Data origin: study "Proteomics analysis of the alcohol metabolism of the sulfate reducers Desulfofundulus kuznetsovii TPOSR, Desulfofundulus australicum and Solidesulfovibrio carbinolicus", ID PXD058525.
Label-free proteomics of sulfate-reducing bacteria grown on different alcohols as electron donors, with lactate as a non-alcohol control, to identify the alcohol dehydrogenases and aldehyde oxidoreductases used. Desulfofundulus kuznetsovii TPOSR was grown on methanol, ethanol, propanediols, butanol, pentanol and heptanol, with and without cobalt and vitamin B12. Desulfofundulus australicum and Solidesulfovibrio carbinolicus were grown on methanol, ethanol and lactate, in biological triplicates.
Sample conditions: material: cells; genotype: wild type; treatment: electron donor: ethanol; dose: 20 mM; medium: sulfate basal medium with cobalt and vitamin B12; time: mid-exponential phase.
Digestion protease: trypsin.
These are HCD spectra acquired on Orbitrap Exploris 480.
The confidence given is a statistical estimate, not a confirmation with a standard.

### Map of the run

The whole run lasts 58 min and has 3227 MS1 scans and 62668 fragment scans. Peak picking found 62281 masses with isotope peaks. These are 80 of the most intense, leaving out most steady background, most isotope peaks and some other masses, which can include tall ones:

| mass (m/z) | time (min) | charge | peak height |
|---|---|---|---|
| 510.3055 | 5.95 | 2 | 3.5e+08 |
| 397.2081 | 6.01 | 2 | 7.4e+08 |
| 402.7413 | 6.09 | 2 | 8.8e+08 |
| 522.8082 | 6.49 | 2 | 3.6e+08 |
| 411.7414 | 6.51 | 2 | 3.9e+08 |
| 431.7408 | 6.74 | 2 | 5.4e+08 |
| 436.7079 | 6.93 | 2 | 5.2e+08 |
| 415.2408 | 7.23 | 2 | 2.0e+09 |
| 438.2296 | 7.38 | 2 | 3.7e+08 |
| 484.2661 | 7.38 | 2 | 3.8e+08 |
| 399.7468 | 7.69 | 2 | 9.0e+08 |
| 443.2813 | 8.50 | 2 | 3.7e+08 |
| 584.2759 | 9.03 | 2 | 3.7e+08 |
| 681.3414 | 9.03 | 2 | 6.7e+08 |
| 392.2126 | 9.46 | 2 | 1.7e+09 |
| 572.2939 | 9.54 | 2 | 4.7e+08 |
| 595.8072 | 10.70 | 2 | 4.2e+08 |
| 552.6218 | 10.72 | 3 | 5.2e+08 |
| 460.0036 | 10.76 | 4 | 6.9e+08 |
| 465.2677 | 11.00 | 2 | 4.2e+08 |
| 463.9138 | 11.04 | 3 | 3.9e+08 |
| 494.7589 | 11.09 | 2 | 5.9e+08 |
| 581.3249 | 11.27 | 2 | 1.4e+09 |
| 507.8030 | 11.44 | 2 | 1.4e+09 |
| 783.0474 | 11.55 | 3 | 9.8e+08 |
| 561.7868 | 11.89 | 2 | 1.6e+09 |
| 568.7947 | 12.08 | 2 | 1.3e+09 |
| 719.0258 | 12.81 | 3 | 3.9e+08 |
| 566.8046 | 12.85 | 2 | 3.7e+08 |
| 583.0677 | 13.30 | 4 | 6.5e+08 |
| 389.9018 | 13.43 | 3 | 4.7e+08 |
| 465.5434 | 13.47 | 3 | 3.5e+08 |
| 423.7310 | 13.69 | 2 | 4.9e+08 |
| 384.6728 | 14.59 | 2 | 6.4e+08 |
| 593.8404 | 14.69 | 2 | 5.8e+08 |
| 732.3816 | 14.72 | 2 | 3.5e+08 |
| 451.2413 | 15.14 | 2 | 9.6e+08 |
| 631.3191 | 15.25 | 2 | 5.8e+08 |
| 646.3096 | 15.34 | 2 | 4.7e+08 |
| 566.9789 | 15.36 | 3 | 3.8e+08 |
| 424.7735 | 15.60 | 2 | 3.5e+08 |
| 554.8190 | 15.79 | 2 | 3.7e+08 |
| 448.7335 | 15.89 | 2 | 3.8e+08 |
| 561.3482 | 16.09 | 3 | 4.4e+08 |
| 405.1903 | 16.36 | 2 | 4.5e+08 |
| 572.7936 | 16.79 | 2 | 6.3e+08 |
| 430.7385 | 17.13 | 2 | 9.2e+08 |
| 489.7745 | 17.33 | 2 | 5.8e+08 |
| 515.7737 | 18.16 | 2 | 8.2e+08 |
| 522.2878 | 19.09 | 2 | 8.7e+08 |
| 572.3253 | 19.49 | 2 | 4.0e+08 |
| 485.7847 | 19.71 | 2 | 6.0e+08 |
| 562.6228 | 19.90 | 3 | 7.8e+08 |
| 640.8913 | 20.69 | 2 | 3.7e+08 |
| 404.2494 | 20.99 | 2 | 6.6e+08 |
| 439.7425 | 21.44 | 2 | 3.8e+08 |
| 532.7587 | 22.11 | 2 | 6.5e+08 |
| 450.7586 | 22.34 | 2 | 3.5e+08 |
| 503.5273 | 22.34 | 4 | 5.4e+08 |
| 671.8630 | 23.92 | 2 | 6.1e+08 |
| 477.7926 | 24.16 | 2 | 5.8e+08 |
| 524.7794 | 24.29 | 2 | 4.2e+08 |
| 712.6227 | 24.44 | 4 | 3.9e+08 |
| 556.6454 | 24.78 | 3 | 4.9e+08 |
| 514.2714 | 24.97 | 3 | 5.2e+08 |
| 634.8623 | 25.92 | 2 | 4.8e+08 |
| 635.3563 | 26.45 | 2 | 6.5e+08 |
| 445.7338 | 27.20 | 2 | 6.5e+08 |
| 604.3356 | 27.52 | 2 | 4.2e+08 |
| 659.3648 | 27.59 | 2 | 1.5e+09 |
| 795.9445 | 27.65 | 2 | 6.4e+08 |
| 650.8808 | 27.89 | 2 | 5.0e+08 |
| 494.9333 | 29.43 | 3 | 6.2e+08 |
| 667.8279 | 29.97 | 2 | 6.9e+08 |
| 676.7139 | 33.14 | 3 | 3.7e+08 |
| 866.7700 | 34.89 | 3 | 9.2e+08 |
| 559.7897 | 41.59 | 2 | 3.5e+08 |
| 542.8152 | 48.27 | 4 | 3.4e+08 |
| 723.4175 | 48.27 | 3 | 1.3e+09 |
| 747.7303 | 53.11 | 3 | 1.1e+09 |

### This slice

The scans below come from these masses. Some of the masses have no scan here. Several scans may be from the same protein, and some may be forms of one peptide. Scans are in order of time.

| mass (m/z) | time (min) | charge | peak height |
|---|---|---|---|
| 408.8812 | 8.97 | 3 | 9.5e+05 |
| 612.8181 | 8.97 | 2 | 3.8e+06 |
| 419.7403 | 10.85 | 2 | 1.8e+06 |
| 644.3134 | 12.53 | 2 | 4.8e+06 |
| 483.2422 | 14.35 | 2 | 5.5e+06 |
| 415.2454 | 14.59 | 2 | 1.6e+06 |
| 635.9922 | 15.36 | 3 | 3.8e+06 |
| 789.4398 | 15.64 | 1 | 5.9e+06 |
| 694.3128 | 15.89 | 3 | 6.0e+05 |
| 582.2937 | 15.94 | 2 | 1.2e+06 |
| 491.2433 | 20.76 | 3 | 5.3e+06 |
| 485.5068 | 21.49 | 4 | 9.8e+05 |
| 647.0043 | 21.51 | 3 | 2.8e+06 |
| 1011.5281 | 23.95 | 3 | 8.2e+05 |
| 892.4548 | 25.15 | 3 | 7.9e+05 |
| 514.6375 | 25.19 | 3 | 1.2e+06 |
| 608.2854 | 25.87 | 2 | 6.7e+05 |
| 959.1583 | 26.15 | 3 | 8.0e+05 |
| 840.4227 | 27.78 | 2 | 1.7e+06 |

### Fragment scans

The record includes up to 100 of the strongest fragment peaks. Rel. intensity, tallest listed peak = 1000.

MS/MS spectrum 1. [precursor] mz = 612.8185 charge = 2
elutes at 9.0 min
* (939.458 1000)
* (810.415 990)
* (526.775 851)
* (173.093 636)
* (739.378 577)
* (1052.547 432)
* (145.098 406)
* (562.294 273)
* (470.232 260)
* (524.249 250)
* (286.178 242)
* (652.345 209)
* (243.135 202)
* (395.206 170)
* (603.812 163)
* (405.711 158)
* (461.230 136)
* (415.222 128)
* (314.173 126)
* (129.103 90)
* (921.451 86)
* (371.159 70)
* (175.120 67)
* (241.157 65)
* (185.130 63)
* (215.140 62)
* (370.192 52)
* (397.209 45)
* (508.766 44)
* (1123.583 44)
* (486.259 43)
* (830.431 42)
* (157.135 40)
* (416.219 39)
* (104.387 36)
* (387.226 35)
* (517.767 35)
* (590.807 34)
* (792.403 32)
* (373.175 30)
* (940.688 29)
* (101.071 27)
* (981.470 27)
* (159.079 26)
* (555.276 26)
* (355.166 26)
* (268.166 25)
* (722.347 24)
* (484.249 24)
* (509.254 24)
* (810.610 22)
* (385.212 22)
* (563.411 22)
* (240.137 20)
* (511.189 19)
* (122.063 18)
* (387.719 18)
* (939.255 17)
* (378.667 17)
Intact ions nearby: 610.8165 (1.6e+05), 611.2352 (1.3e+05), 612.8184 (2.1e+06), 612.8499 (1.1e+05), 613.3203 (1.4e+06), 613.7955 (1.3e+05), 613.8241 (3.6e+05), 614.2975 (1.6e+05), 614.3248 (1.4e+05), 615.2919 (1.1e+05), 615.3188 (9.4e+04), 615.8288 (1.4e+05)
Possible sequences:
1) TALEASKEGYR 99%
Source protein: TolC family protein (C3Y92_18560, A0A4V0YRA6, Solidesulfovibrio carbinolicus)
Ion assignments: 145.098 is a2 | 157.135 is int AL-CO | 159.079 is int AS | 173.093 is b2 | 175.120 is y1 | 185.130 is int AL | 215.140 is int LE-CO | 243.135 is int LE | 268.166 is b3-H2O | 286.178 is b3 | 314.173 is int ALE | 370.192 is y6²⁺ | 385.212 is int ALEA | 387.226 is a4 | 395.206 is y3 | 397.209 is b4-H2O | 405.711 is y7²⁺ | 415.222 is b4 | 416.219 is int EASK | 461.230 is y8-H2O²⁺ | 470.232 is y8²⁺ | 486.259 is b5 | 517.767 is y9-H2O²⁺ | 524.249 is y4 | 526.775 is y9²⁺ | 555.276 is b6-H2O | 562.294 is y10²⁺ | 603.812 is p-H2O²⁺ | 652.345 is y5 | 722.347 is y6-NH3 | 739.378 is y6 | 792.403 is y7-H2O | 810.415 is y7 | 830.431 is b8 | 921.451 is y8-H2O | 939.458 is y8 | 1052.547 is y9 | 1123.583 is y10

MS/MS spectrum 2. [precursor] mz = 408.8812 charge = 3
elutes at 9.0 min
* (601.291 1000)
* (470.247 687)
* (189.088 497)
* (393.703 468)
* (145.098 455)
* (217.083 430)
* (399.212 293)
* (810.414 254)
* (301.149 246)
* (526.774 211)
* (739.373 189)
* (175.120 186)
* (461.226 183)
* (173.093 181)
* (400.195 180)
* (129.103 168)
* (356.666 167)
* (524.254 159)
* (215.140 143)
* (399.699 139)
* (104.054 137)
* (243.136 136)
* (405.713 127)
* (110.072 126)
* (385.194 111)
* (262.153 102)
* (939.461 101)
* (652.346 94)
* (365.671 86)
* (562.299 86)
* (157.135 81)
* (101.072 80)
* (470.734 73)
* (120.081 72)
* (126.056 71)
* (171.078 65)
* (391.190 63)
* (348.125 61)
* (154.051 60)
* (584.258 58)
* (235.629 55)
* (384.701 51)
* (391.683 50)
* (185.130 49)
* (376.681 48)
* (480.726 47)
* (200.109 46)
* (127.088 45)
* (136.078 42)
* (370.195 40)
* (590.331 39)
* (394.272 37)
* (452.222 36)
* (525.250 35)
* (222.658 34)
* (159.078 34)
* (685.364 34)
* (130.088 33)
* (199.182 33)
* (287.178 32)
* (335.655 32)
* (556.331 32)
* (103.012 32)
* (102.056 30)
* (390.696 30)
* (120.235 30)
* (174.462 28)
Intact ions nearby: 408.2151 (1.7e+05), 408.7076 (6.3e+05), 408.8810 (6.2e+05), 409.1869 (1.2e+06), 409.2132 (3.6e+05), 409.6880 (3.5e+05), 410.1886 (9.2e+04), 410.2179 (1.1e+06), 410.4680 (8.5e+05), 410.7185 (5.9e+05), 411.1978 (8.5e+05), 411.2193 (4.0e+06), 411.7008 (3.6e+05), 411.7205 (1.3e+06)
Same neutral mass as scan 1, in a different charge state and at about the same time. The peaks in common include that scan's y5, y6, y6²⁺, y7, y7²⁺, y8, y9²⁺ and y10²⁺.
Possible sequences:
1) TALEASKEGYR 99%
Source protein: TolC family protein (C3Y92_18560, A0A4V0YRA6, Solidesulfovibrio carbinolicus)
Ion assignments: 102.056 is imm E | 136.078 is imm Y | 145.098 is a2 | 173.093 is b2 | 175.120 is y1 | 370.195 is y6²⁺ | 405.713 is y7²⁺ | 461.226 is y8-H2O²⁺ | 524.254 is y4 | 526.774 is y9²⁺ | 562.299 is y10²⁺ | 652.346 is y5 | 739.373 is y6 | 810.414 is y7 | 939.461 is y8

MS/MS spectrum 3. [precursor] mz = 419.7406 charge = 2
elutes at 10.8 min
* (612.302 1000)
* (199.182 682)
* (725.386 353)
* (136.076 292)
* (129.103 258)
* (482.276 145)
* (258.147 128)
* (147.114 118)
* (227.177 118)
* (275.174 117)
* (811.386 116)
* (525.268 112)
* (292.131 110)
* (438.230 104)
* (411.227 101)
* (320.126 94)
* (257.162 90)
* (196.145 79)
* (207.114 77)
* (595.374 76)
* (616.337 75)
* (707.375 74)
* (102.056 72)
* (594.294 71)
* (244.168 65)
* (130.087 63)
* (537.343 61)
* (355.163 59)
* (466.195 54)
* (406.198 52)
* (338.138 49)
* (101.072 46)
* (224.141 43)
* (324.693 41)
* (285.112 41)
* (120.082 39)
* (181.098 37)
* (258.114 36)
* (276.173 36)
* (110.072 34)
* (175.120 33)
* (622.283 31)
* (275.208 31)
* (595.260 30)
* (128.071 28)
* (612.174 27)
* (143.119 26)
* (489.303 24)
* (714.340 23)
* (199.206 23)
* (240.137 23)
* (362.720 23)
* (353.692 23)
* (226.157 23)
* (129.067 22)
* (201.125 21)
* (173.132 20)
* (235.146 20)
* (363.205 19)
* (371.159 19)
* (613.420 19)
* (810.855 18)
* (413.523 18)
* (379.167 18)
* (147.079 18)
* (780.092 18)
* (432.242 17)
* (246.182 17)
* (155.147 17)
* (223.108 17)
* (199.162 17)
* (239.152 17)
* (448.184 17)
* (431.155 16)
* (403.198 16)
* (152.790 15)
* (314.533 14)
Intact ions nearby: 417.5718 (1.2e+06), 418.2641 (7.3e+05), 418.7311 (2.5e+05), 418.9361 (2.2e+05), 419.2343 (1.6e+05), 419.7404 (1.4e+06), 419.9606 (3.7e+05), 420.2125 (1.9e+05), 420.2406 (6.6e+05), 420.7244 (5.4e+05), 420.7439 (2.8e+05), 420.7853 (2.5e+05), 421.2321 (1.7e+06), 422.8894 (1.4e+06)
Possible sequences:
1) LLSSYQK 99%
Source protein: TolC family protein (C3Y92_18560, A0A4V0YRA6, Solidesulfovibrio carbinolicus)
Ion assignments: 101.072 is imm Q | 129.103 is y1-H2O | 130.087 is y1-NH3 | 136.076 is imm Y | 147.114 is y1 | 199.182 is a2 | 201.125 is int LS | 227.177 is b2 | 257.162 is y2-H2O | 258.147 is y2-NH3 | 275.174 is y2 | 292.131 is int YQ | 320.126 is int SSY-H2O | 338.138 is int SSY | 411.227 is p-NH3²⁺ | 438.230 is y3 | 466.195 is int SSYQ | 525.268 is y4 | 594.294 is y5-H2O | 612.302 is y5 | 707.375 is y6-H2O | 725.386 is y6

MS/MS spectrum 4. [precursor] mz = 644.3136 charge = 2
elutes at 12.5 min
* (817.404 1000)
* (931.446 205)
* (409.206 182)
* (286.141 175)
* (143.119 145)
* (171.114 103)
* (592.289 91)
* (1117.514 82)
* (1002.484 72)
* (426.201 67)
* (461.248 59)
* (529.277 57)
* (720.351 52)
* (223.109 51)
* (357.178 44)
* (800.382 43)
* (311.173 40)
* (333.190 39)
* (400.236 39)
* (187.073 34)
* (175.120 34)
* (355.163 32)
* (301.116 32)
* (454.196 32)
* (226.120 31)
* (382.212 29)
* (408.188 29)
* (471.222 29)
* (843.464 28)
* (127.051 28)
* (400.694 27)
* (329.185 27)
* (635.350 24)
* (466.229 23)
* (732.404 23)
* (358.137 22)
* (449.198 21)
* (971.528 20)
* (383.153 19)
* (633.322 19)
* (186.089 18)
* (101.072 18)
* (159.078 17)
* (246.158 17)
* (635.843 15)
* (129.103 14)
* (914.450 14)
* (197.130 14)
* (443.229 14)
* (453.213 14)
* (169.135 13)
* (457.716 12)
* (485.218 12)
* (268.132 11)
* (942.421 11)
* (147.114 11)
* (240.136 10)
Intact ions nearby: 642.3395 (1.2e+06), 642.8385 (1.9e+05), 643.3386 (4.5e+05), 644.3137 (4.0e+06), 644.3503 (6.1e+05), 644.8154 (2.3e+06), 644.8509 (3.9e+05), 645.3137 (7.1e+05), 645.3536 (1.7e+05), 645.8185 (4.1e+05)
Possible sequences:
1) GLDANPQMQSAR 99%
Source protein: TolC family protein (C3Y92_18560, A0A4V0YRA6, Solidesulfovibrio carbinolicus)
Ion assignments: 101.072 is imm Q | 143.119 is a2 | 159.078 is int SA | 171.114 is b2 | 175.120 is y1 | 186.089 is int AN | 187.073 is int DA | 226.120 is int PQ | 246.158 is y2 | 268.132 is b3-H2O | 286.141 is b3 | 301.116 is int DAN | 329.185 is a4 | 333.190 is y3 | 357.178 is b4 | 400.694 is y7-NH3²⁺ | 409.206 is y7²⁺ | 443.229 is a5 | 453.213 is b5-H2O | 454.196 is b5-NH3 | 457.716 is y8-NH3²⁺ | 461.248 is y4 | 466.229 is y8²⁺ | 471.222 is b5 | 485.218 is int PQMQ | 592.289 is y5 | 720.351 is y6 | 800.382 is y7-NH3 | 817.404 is y7 | 931.446 is y8 | 1002.484 is y9 | 1117.514 is y10

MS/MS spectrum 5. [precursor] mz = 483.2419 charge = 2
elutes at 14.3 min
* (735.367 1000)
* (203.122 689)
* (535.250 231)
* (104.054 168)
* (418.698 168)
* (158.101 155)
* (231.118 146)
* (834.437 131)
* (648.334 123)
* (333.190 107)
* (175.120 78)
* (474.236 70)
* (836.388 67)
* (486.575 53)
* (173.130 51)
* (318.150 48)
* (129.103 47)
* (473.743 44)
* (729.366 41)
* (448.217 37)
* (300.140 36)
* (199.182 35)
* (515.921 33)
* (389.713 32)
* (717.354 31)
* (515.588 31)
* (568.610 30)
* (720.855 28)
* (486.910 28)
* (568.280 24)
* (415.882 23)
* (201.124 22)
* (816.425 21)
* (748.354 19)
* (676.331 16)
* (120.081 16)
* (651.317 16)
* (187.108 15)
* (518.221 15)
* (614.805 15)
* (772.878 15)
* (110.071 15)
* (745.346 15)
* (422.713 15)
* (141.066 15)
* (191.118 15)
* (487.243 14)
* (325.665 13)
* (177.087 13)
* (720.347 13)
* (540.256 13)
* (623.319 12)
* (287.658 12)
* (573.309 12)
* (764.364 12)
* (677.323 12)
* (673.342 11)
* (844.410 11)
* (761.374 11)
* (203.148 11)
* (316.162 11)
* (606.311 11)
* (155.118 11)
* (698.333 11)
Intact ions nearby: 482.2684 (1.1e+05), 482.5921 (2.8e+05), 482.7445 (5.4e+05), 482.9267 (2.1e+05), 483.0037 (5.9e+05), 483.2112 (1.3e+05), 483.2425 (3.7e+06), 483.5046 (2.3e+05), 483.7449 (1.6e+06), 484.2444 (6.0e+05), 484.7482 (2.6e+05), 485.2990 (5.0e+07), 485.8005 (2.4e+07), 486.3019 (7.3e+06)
Possible sequences:
1) MVSLSDSAR 99%
Source protein: Heme biosynthesis protein HemY (C3Y92_03445, A0A4P6HH80, Solidesulfovibrio carbinolicus)
Ion assignments: 104.054 is imm M | 173.130 is int SL-CO | 175.120 is y1 | 187.108 is int VS | 201.124 is int SL | 203.122 is a2 | 231.118 is b2 | 300.140 is b3-H2O | 316.162 is y3-NH3 | 318.150 is b3 | 333.190 is y3 | 448.217 is y4 | 474.236 is p-H2O²⁺ | 518.221 is y5-NH3 | 535.250 is y5 | 648.334 is y6 | 717.354 is y7-H2O | 735.367 is y7 | 816.425 is y8-H2O | 834.437 is y8

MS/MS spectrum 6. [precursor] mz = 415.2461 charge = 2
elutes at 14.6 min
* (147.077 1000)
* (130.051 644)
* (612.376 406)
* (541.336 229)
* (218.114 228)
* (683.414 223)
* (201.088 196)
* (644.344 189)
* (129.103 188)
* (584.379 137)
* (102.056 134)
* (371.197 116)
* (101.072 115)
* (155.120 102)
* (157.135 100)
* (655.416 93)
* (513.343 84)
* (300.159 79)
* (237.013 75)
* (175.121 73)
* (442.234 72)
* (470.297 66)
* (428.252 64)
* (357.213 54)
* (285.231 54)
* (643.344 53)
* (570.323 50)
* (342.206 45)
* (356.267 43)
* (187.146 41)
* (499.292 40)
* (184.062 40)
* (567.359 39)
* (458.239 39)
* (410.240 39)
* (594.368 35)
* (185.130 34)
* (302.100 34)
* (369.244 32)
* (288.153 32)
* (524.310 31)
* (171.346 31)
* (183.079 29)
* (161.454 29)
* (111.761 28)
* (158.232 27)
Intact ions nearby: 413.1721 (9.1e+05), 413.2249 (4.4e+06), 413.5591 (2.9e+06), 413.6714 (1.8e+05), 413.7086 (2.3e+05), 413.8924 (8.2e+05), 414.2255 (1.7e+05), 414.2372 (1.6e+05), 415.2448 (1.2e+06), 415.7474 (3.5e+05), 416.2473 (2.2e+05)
Possible sequences:
1) KLDLAAAQ 80%
Source protein: TolC family protein (C3Y92_18560, A0A4V0YRA6, Solidesulfovibrio carbinolicus), if the peptide is right
Ion assignments: 101.072 is imm Q | 130.051 is y1-NH3 | 147.077 is y1 | 157.135 is int LA-CO | 185.130 is int LA | 201.088 is y2-NH3 | 218.114 is y2 | 300.159 is int DLA | 342.206 is b7²⁺ | 357.213 is b3 | 371.197 is int DLAA | 470.297 is b4 | 513.343 is a5 | 524.310 is b5-NH3 | 541.336 is b5 | 584.379 is a6 | 594.368 is b6-H2O | 612.376 is b6 | 655.416 is a7 | 683.414 is b7

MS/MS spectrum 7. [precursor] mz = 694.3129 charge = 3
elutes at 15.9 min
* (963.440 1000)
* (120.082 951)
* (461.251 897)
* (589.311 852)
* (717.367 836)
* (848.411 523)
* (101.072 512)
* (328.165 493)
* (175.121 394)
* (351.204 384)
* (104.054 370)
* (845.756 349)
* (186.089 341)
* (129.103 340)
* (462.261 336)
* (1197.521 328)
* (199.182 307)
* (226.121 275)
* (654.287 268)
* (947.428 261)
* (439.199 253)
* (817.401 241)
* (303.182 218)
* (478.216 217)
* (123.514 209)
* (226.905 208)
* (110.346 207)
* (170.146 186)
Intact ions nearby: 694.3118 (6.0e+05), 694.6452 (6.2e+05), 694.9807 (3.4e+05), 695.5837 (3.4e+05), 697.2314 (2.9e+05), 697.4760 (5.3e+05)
Possible sequences:
1) AGGAAQAGDGQSFDMQQSAQR 99%
Source protein: TolC family protein (C3Y92_18560, A0A4V0YRA6, Solidesulfovibrio carbinolicus)
Ion assignments: 101.072 is a2 | 104.054 is imm M | 120.082 is imm F | 175.121 is y1 | 186.089 is b3 | 303.182 is y2 | 328.165 is b5 | 439.199 is b6-NH3 | 461.251 is y4 | 589.311 is y5 | 717.367 is y6 | 848.411 is y7 | 963.440 is y8

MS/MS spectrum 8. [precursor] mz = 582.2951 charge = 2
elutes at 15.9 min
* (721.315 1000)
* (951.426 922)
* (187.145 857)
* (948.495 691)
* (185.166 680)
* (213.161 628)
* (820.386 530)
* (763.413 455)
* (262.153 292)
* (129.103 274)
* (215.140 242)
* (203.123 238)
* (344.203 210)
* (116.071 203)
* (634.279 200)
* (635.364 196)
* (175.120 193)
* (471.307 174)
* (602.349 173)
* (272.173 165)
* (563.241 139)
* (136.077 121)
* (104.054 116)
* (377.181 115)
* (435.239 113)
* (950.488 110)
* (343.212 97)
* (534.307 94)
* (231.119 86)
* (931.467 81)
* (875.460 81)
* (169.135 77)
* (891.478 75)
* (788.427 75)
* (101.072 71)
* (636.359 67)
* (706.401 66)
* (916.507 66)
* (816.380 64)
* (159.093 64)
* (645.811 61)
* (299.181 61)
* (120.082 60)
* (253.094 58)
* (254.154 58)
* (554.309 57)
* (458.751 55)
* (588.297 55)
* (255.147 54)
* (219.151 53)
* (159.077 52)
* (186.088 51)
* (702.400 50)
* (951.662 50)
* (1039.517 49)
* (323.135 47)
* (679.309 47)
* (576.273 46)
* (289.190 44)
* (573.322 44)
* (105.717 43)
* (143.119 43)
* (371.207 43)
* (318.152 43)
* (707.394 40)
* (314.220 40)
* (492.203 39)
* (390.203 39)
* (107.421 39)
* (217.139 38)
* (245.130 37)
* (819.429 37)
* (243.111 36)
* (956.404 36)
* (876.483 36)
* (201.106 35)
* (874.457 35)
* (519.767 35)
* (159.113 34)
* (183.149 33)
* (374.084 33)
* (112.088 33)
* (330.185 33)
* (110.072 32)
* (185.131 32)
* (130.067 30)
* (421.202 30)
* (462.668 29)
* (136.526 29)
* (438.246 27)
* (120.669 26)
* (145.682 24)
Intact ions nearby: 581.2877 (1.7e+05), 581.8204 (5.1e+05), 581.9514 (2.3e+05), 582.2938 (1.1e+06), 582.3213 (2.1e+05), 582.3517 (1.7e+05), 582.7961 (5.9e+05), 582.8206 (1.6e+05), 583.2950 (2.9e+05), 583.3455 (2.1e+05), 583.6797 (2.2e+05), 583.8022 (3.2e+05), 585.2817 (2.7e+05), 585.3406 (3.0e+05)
Possible sequences:
1) VIMVSAADDSR 99%
Source protein: Response regulator (C3Y92_16895, A0A4P6I4C8, Solidesulfovibrio carbinolicus)
Ion assignments: 104.054 is imm M | 112.088 is imm R-NH3 | 159.077 is int SA | 175.120 is y1 | 185.166 is a2 | 203.123 is int MV-CO | 213.161 is b2 | 231.119 is int MV | 262.153 is y2 | 318.152 is int MVS | 344.203 is b3 | 377.181 is y3 | 492.203 is y4 | 563.241 is y5 | 634.279 is y6 | 721.315 is y7 | 820.386 is y8 | 951.426 is y9
Another precursor seems to contribute: TLGQGATVYPR (2+), giving 215.140 is b2 | 272.173 is y2 | 435.239 is y3 | 534.307 is y4 | 763.413 is y7 | 891.478 is y8 | 948.495 is y9

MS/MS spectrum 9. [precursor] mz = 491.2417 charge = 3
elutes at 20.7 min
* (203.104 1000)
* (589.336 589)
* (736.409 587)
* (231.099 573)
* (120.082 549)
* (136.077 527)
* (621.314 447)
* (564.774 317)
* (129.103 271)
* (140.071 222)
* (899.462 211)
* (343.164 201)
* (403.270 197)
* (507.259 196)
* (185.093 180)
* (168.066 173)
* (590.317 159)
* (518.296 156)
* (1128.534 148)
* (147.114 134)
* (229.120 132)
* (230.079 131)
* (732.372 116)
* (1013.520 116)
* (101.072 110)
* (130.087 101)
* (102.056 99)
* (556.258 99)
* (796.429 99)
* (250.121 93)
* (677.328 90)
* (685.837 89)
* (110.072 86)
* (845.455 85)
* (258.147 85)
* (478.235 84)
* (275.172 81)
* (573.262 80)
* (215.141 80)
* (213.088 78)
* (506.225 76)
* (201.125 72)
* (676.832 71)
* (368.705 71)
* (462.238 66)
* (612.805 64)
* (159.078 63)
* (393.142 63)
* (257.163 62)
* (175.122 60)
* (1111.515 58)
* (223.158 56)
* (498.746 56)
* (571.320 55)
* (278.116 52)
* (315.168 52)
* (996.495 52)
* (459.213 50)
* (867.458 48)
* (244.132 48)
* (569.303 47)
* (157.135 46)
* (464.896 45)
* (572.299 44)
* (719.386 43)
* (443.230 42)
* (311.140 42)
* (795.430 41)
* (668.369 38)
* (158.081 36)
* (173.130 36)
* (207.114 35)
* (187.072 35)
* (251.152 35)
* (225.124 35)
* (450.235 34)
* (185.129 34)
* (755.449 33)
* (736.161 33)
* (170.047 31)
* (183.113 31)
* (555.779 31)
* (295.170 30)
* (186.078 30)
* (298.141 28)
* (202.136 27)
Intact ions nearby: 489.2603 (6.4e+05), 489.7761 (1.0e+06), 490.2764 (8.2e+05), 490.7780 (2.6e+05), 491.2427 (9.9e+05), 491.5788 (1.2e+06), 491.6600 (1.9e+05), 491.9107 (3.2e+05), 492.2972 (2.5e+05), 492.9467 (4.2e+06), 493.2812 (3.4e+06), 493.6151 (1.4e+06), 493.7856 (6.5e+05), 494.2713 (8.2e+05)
Possible sequences:
1) TELDNYFADKQK 99%
Source protein: Heme biosynthesis protein HemY (C3Y92_03445, A0A4P6HH80, Solidesulfovibrio carbinolicus)
Ion assignments: 101.072 is imm Q | 102.056 is imm E | 120.082 is imm F | 129.103 is y1-H2O | 130.087 is y1-NH3 | 136.077 is imm Y | 147.114 is y1 | 159.078 is int AD-CO | 187.072 is int AD | 201.125 is int LD-CO | 202.136 is y3²⁺ | 203.104 is a2 | 213.088 is b2-H2O | 229.120 is int LD | 230.079 is int DN | 231.099 is b2 | 244.132 is int DK | 250.121 is int NY-CO | 257.163 is y2-H2O | 258.147 is y2-NH3 | 275.172 is y2 | 278.116 is int NY | 295.170 is y5²⁺ | 311.140 is int YF | 315.168 is int ADK | 343.164 is int LDN | 368.705 is y6²⁺ | 393.142 is int DNY | 403.270 is y3 | 443.230 is int ADKQ | 450.235 is y7²⁺ | 459.213 is b4 | 462.238 is int FADK | 498.746 is y8-NH3²⁺ | 506.225 is int LDNY | 507.259 is y8²⁺ | 518.296 is y4 | 556.258 is y9-NH3²⁺ | 564.774 is y9²⁺ | 571.320 is y5-H2O | 572.299 is y5-NH3 | 573.262 is b5 | 589.336 is y5 | 612.805 is y10-NH3²⁺ | 621.314 is y10²⁺ | 676.832 is y11-H2O²⁺ | 677.328 is y11-NH3²⁺ | 685.837 is y11²⁺ | 719.386 is y6-NH3 | 736.409 is y6 | 899.462 is y7 | 996.495 is y8-NH3 | 1013.520 is y8 | 1111.515 is y9-NH3 | 1128.534 is y9

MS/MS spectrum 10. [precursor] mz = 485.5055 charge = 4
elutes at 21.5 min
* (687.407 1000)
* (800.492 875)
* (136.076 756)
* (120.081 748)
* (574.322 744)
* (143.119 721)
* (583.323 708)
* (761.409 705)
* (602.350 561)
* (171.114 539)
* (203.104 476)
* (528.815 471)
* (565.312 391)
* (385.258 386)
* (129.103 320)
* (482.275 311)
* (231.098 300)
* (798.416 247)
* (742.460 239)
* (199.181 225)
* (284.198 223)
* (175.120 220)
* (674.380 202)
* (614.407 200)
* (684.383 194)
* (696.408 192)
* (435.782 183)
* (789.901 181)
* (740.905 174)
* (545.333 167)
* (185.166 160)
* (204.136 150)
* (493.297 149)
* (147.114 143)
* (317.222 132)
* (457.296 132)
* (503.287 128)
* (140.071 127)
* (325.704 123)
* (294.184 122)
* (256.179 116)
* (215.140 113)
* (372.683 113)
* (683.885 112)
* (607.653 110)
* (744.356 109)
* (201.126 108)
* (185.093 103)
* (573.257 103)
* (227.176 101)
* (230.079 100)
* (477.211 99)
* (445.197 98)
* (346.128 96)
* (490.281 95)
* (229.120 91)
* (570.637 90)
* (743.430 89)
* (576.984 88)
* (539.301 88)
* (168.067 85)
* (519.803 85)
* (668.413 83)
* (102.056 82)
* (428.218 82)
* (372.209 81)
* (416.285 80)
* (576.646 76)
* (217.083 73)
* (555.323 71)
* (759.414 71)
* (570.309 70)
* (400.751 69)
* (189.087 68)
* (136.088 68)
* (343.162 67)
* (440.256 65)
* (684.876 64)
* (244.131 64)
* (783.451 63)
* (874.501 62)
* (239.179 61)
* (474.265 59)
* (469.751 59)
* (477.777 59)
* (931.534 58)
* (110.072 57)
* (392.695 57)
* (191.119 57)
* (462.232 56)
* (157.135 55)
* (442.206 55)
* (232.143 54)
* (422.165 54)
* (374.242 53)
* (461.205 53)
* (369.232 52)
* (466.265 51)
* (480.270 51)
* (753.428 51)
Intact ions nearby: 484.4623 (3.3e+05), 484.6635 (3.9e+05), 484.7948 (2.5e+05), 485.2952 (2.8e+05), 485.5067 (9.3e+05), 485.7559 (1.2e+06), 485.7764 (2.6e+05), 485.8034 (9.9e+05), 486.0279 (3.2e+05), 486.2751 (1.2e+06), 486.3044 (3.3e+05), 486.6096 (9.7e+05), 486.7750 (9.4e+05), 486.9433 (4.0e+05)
Against scan 9, the neutral mass is about 467.29 Da heavier. Shared peaks include scan 9's b2 and b5. Shifted by that mass, divided by the ion's charge: scan 9's y1 to 614.407 (y5 here), y2 to 742.460 (y6 here), y3²⁺ to 435.782 (y7²⁺ here), y5²⁺ to 528.815 (y9²⁺ here), y6²⁺ to 602.350 (y10²⁺ here).
Possible sequences:
1) TELDNYFADKQKTPIR 99%
Source protein: Heme biosynthesis protein HemY (C3Y92_03445, A0A4P6HH80, Solidesulfovibrio carbinolicus)
Ion assignments: 102.056 is imm E | 120.081 is imm F | 136.076 is imm Y | 175.120 is y1 | 203.104 is a2 | 231.098 is b2 | 343.162 is int LDN | 385.258 is y3 | 435.782 is y7²⁺ | 493.297 is y8²⁺ | 528.815 is y9²⁺ | 570.309 is y14³⁺ | 573.257 is b5 | 602.350 is y10²⁺ | 614.407 is y5 | 683.885 is y11²⁺ | 740.905 is y12²⁺ | 742.460 is y6 | 789.901 is y13-NH3²⁺ | 798.416 is y13²⁺
Another precursor seems to contribute: RVPETLSEEVIGK (3+), giving 147.114 is y1 | 204.136 is y2 | 256.179 is b2 | 317.222 is y3 | 482.275 is b4 | 545.333 is y5 | 583.323 is b5 | 674.380 is y6 | 696.408 is b6 | 761.409 is y7

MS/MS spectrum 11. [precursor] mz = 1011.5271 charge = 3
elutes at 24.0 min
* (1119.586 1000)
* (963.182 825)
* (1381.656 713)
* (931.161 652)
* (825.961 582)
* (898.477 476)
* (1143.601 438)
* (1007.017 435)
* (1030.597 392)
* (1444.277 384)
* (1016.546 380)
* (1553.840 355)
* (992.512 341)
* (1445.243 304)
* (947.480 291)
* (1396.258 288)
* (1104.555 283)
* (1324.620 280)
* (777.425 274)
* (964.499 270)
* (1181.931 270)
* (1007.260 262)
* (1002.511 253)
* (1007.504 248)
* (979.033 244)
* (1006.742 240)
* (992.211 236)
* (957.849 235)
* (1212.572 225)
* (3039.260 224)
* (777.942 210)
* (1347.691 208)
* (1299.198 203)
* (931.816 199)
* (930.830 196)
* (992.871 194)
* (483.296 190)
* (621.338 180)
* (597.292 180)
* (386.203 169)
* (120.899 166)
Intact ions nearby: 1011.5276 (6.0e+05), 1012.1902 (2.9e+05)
Possible sequences:
1) RYAIQQTQDGYGPPPITDPSLETKVEK isolated at M+1 60%
Source protein: TolC family protein (C3Y92_18560, A0A4V0YRA6, Solidesulfovibrio carbinolicus), if the peptide is right
Ion assignments: 777.425 is y14²⁺ | 825.961 is y15²⁺ | 964.499 is y18²⁺ | 1030.597 is y9 | 1104.555 is b9 | 1324.620 is b11 | 1347.691 is y25-H2O²⁺ | 1381.656 is b12 | 1553.840 is y14

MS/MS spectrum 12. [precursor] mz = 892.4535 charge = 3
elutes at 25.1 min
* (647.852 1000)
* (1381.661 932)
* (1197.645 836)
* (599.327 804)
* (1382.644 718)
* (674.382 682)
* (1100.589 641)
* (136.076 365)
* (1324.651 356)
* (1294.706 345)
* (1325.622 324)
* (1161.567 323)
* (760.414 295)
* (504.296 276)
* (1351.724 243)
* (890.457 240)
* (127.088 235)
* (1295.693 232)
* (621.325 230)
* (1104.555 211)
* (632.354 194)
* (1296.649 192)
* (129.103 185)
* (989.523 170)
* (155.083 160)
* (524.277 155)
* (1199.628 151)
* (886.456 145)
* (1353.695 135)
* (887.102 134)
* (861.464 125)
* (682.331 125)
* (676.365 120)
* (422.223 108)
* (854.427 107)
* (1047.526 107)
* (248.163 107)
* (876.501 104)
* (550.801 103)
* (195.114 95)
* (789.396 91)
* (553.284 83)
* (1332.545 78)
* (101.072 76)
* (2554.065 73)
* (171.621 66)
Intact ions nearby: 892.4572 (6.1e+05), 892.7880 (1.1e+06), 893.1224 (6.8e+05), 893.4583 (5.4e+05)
Possible sequences:
1) RYAIQQTQDGYGPPPITDPSLETK 99%
Source protein: TolC family protein (C3Y92_18560, A0A4V0YRA6, Solidesulfovibrio carbinolicus)
Ion assignments: 101.072 is imm Q | 127.088 is int GP-CO | 129.103 is y1-H2O | 136.076 is imm Y | 155.083 is int GP | 195.114 is int PP | 248.163 is y2 | 504.296 is b4 | 524.277 is int PPITD | 550.801 is y10²⁺ | 599.327 is y11²⁺ | 632.354 is b5 | 647.852 is y12²⁺ | 674.382 is y6 | 676.365 is y13²⁺ | 682.331 is b12-H2O²⁺ | 760.414 is b6 | 789.396 is y7 | 861.464 is b7 | 886.456 is p-H2O³⁺ | 890.457 is y8 | 989.523 is b8 | 1100.589 is y10 | 1104.555 is b9 | 1161.567 is b10 | 1197.645 is y11 | 1294.706 is y12 | 1296.649 is a11 | 1324.651 is b11 | 1351.724 is y13 | 1381.661 is b12

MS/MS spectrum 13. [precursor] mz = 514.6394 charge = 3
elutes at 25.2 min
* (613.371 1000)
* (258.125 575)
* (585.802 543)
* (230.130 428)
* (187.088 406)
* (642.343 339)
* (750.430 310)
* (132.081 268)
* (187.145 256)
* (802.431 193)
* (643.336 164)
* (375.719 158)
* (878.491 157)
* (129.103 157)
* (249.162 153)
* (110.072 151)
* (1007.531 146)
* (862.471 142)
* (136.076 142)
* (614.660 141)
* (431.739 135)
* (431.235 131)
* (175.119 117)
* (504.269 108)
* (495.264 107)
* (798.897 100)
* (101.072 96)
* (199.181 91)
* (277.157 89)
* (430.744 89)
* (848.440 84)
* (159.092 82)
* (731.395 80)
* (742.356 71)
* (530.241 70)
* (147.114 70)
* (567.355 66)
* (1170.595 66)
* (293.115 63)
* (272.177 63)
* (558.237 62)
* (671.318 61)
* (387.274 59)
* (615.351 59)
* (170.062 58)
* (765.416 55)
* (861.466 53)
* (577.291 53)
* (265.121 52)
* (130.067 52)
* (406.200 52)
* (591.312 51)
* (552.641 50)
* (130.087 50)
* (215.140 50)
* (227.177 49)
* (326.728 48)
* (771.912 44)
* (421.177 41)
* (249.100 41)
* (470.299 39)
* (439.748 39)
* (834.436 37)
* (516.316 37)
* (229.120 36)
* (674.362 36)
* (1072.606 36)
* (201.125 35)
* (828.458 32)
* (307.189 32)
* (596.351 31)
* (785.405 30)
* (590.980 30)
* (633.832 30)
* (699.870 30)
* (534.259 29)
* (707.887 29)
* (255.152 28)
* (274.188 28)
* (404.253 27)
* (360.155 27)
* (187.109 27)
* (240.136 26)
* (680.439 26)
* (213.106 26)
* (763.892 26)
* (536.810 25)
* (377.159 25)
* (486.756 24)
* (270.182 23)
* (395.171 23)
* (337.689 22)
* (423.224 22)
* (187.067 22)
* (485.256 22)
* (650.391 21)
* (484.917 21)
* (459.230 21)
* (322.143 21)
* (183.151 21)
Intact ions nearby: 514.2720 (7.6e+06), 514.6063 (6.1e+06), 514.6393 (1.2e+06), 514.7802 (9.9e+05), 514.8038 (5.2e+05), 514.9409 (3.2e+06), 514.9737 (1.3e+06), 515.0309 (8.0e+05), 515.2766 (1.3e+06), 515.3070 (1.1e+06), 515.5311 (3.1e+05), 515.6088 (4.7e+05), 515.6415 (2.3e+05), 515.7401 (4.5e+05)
Possible sequences:
1) VEKIPLPDFVKEK 90%
Source protein: TolC family protein (C3Y92_18560, A0A4V0YRA6, Solidesulfovibrio carbinolicus)
Ion assignments: 129.103 is y1-H2O | 130.067 is y2-NH3²⁺ | 130.087 is y1-NH3 | 147.114 is y1 | 201.125 is a2 | 229.120 is b2 | 404.253 is y3 | 423.224 is y7-NH3²⁺ | 431.739 is y7²⁺ | 470.299 is b4 | 536.810 is y9²⁺ | 567.355 is b5 | 650.391 is y5 | 680.439 is b6 | 765.416 is y6 | 862.471 is y7 | 1072.606 is y9
Another precursor seems to contribute: AWIYEQHPELVR (3+), giving 175.119 is y1 | 258.125 is b2 | 274.188 is y2 | 387.274 is y3 | 516.316 is y4 | 613.371 is y5 | 750.430 is y6 | 878.491 is y7 | 1007.531 is y8 | 1170.595 is y9

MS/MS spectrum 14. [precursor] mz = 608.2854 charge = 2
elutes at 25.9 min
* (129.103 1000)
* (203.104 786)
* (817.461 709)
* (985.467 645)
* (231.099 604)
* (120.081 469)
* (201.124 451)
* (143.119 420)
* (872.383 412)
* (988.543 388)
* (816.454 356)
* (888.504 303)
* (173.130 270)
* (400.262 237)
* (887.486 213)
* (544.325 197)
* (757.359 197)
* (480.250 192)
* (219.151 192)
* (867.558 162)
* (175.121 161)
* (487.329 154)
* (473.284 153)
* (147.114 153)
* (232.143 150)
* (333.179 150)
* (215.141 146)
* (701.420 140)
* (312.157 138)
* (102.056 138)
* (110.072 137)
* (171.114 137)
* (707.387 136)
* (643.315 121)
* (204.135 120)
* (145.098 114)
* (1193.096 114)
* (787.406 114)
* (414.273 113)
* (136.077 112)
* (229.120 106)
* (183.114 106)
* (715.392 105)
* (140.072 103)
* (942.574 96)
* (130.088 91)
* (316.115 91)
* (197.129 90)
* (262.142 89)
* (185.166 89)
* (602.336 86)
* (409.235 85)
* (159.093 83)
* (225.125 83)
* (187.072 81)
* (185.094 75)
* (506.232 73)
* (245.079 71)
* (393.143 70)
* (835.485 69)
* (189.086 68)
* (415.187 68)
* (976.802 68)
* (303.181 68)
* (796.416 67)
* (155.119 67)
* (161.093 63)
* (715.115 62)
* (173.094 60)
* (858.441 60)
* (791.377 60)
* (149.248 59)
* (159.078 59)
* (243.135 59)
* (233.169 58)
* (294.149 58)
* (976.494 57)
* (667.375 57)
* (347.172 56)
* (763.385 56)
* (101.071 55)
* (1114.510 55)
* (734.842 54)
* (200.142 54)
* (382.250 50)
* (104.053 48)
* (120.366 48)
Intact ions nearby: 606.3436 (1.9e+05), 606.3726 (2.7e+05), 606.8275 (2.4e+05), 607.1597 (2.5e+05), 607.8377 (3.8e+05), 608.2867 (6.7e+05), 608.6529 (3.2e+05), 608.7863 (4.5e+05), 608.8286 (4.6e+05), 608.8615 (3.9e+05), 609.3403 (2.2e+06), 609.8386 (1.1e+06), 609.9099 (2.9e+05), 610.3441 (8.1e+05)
Compared with scan 9, the neutral mass is about 256.15 Da lighter. Shared peaks include scan 9's b2 and y1. Moved by the same mass: scan 9's y4 to 262.142 (y2 here), y5 to 333.179 (y3 here), y7 to 643.315 (y5 here), y8 to 757.359 (y6 here), y9 to 872.383 (y7 here).
Possible sequences:
1) TELDNYFADK 99%
Source protein: Heme biosynthesis protein HemY (C3Y92_03445, A0A4P6HH80, Solidesulfovibrio carbinolicus)
Ion assignments: 102.056 is imm E | 120.081 is imm F | 129.103 is y1-H2O | 130.088 is y1-NH3 | 136.077 is imm Y | 147.114 is y1 | 203.104 is a2 | 231.099 is b2 | 262.142 is y2 | 333.179 is y3 | 393.143 is int DNY | 480.250 is y4 | 506.232 is int LDNY | 643.315 is y5 | 757.359 is y6 | 872.383 is y7 | 985.467 is y8 | 1114.510 is y9

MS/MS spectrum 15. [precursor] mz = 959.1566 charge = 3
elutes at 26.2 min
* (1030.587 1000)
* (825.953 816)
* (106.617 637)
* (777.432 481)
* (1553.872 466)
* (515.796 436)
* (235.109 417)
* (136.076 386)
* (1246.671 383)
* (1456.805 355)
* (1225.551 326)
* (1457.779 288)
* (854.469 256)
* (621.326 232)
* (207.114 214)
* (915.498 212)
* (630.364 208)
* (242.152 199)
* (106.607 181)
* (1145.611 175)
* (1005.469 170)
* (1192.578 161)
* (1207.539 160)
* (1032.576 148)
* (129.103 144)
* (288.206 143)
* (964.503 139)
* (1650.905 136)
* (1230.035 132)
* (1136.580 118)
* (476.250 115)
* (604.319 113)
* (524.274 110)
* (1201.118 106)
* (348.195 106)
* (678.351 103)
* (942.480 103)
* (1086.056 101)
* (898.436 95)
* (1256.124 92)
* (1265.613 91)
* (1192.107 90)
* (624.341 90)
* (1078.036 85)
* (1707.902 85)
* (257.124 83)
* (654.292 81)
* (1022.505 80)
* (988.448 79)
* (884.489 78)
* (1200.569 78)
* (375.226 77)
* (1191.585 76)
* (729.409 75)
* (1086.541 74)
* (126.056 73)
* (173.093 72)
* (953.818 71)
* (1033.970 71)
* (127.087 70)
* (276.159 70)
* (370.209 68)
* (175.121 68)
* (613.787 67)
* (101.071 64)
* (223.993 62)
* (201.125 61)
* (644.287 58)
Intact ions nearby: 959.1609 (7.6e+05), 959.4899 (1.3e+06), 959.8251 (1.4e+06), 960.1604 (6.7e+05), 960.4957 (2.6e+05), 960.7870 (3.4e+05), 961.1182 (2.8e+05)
Possible sequences:
1) YAIQQTQDGYGPPPITDPSLETKVEK 99%
Source protein: TolC family protein (C3Y92_18560, A0A4V0YRA6, Solidesulfovibrio carbinolicus)
Ion assignments: 101.071 is imm Q | 129.103 is y1-H2O | 136.076 is imm Y | 201.125 is int SL | 207.114 is a2 | 235.109 is b2 | 242.152 is int IQ | 257.124 is int QQ | 276.159 is y2 | 348.195 is b3 | 370.209 is int IQQ | 375.226 is y3 | 476.250 is b4 | 515.796 is y9²⁺ | 524.274 is int PPITD | 604.319 is b5 | 621.326 is int PPPITD | 777.432 is y14²⁺ | 825.953 is y15²⁺ | 854.469 is y16²⁺ | 964.503 is y18²⁺ | 988.448 is b9-NH3 | 1005.469 is b9 | 1030.587 is y9 | 1086.056 is y20²⁺ | 1136.580 is y21²⁺ | 1145.611 is y10 | 1191.585 is y22-H2O²⁺ | 1192.107 is y22-NH3²⁺ | 1207.539 is b11-H2O | 1225.551 is b11 | 1246.671 is y11 | 1256.124 is y23-NH3²⁺ | 1456.805 is y13 | 1553.872 is y14 | 1650.905 is y15 | 1707.902 is y16

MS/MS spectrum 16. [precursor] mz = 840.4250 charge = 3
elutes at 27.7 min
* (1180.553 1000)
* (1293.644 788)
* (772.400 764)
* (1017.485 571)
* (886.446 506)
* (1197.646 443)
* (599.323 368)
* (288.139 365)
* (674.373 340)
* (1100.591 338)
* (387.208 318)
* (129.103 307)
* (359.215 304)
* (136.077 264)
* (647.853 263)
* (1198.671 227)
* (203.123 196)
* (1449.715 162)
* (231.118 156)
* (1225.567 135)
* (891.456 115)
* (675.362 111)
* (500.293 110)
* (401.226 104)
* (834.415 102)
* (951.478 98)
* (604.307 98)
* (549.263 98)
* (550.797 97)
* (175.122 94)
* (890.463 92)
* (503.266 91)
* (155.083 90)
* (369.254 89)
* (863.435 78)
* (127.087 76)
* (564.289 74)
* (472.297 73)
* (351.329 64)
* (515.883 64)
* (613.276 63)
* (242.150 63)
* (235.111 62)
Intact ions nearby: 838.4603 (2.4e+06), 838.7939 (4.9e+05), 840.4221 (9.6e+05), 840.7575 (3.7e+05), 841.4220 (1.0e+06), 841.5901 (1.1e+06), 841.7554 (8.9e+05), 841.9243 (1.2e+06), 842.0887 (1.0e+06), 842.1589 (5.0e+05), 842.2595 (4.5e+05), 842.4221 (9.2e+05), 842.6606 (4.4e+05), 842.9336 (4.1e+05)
Relative to scan 12, the neutral mass is about 156.09 Da lighter. Shared peaks include scan 12's y6, y8, y10, y10²⁺, y11, y11²⁺ and y12²⁺. Shifted by that mass: that scan's b12 to 1225.567 (b11 here).
Possible sequences:
1) YAIQQTQDGYGPPPITDPSLETK 90%
Source protein: TolC family protein (C3Y92_18560, A0A4V0YRA6, Solidesulfovibrio carbinolicus)
Ion assignments: 129.103 is y1-H2O | 136.077 is imm Y | 235.111 is b2 | 550.797 is y10²⁺ | 599.323 is y11²⁺ | 604.307 is b5 | 647.853 is y12²⁺ | 674.373 is y6 | 834.415 is p-H2O³⁺ | 890.463 is y8 | 1100.591 is y10 | 1197.646 is y11 | 1225.567 is b11
Another precursor seems to contribute: MVGVIYMNPATGAAER (2+), giving 175.122 is y1 | 231.118 is b2 | 288.139 is b3 | 387.208 is b4 | 500.293 is b5 | 772.400 is y8 | 886.446 is y9 | 1017.485 is y10 | 1180.553 is y11

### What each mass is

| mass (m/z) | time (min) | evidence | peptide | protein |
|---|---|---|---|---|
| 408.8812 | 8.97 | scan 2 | TALEASKEGYR | TolC family protein (A0A4V0YRA6) |
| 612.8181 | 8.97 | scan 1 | TALEASKEGYR | TolC family protein (A0A4V0YRA6) |
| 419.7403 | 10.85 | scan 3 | LLSSYQK | TolC family protein (A0A4V0YRA6) |
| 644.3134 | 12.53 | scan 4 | GLDANPQMQSAR | TolC family protein (A0A4V0YRA6) |
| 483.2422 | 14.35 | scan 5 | MVSLSDSAR | Heme biosynthesis protein HemY (A0A4P6HH80) |
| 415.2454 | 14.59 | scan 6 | KLDLAAAQ (uncertain) | TolC family protein (A0A4V0YRA6), if the peptide is right |
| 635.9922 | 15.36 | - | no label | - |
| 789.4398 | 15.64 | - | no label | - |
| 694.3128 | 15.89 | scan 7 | AGGAAQAGDGQSFDMQQSAQR | TolC family protein (A0A4V0YRA6) |
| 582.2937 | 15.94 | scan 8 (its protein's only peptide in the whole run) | VIMVSAADDSR | Response regulator (A0A4P6I4C8) (rests on one peptide) |
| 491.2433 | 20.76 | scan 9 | TELDNYFADKQK | Heme biosynthesis protein HemY (A0A4P6HH80) |
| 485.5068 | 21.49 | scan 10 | TELDNYFADKQKTPIR | Heme biosynthesis protein HemY (A0A4P6HH80) |
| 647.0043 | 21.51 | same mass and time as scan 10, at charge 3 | TELDNYFADKQKTPIR | Heme biosynthesis protein HemY (A0A4P6HH80) |
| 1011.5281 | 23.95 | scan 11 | RYAIQQTQDGYGPPPITDPSLETKVEK isolated at M+1 (uncertain) | TolC family protein (A0A4V0YRA6), if the peptide is right |
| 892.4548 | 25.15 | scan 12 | RYAIQQTQDGYGPPPITDPSLETK | TolC family protein (A0A4V0YRA6) |
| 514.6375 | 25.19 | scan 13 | VEKIPLPDFVKEK | TolC family protein (A0A4V0YRA6) |
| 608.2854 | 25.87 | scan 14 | TELDNYFADK | Heme biosynthesis protein HemY (A0A4P6HH80) |
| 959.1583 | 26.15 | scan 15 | YAIQQTQDGYGPPPITDPSLETKVEK | TolC family protein (A0A4V0YRA6) |
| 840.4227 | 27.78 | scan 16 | YAIQQTQDGYGPPPITDPSLETK | TolC family protein (A0A4V0YRA6) |

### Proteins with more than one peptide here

- Scans 1, 2, 3, 4, 7, 12, 13, 15 and 16: 8 peptides of TolC family protein (C3Y92_18560, A0A4V0YRA6, Solidesulfovibrio carbinolicus). These scans cover residues 41-77, 86-118, 207-213 and 468-478 of its 537 residues. Scans 6 and 11 may belong here too.
- Scans 5, 9, 10 and 14: 4 peptides of Heme biosynthesis protein HemY (C3Y92_03445, A0A4P6HH80, Solidesulfovibrio carbinolicus). These scans cover residues 1-25 of its 112 residues.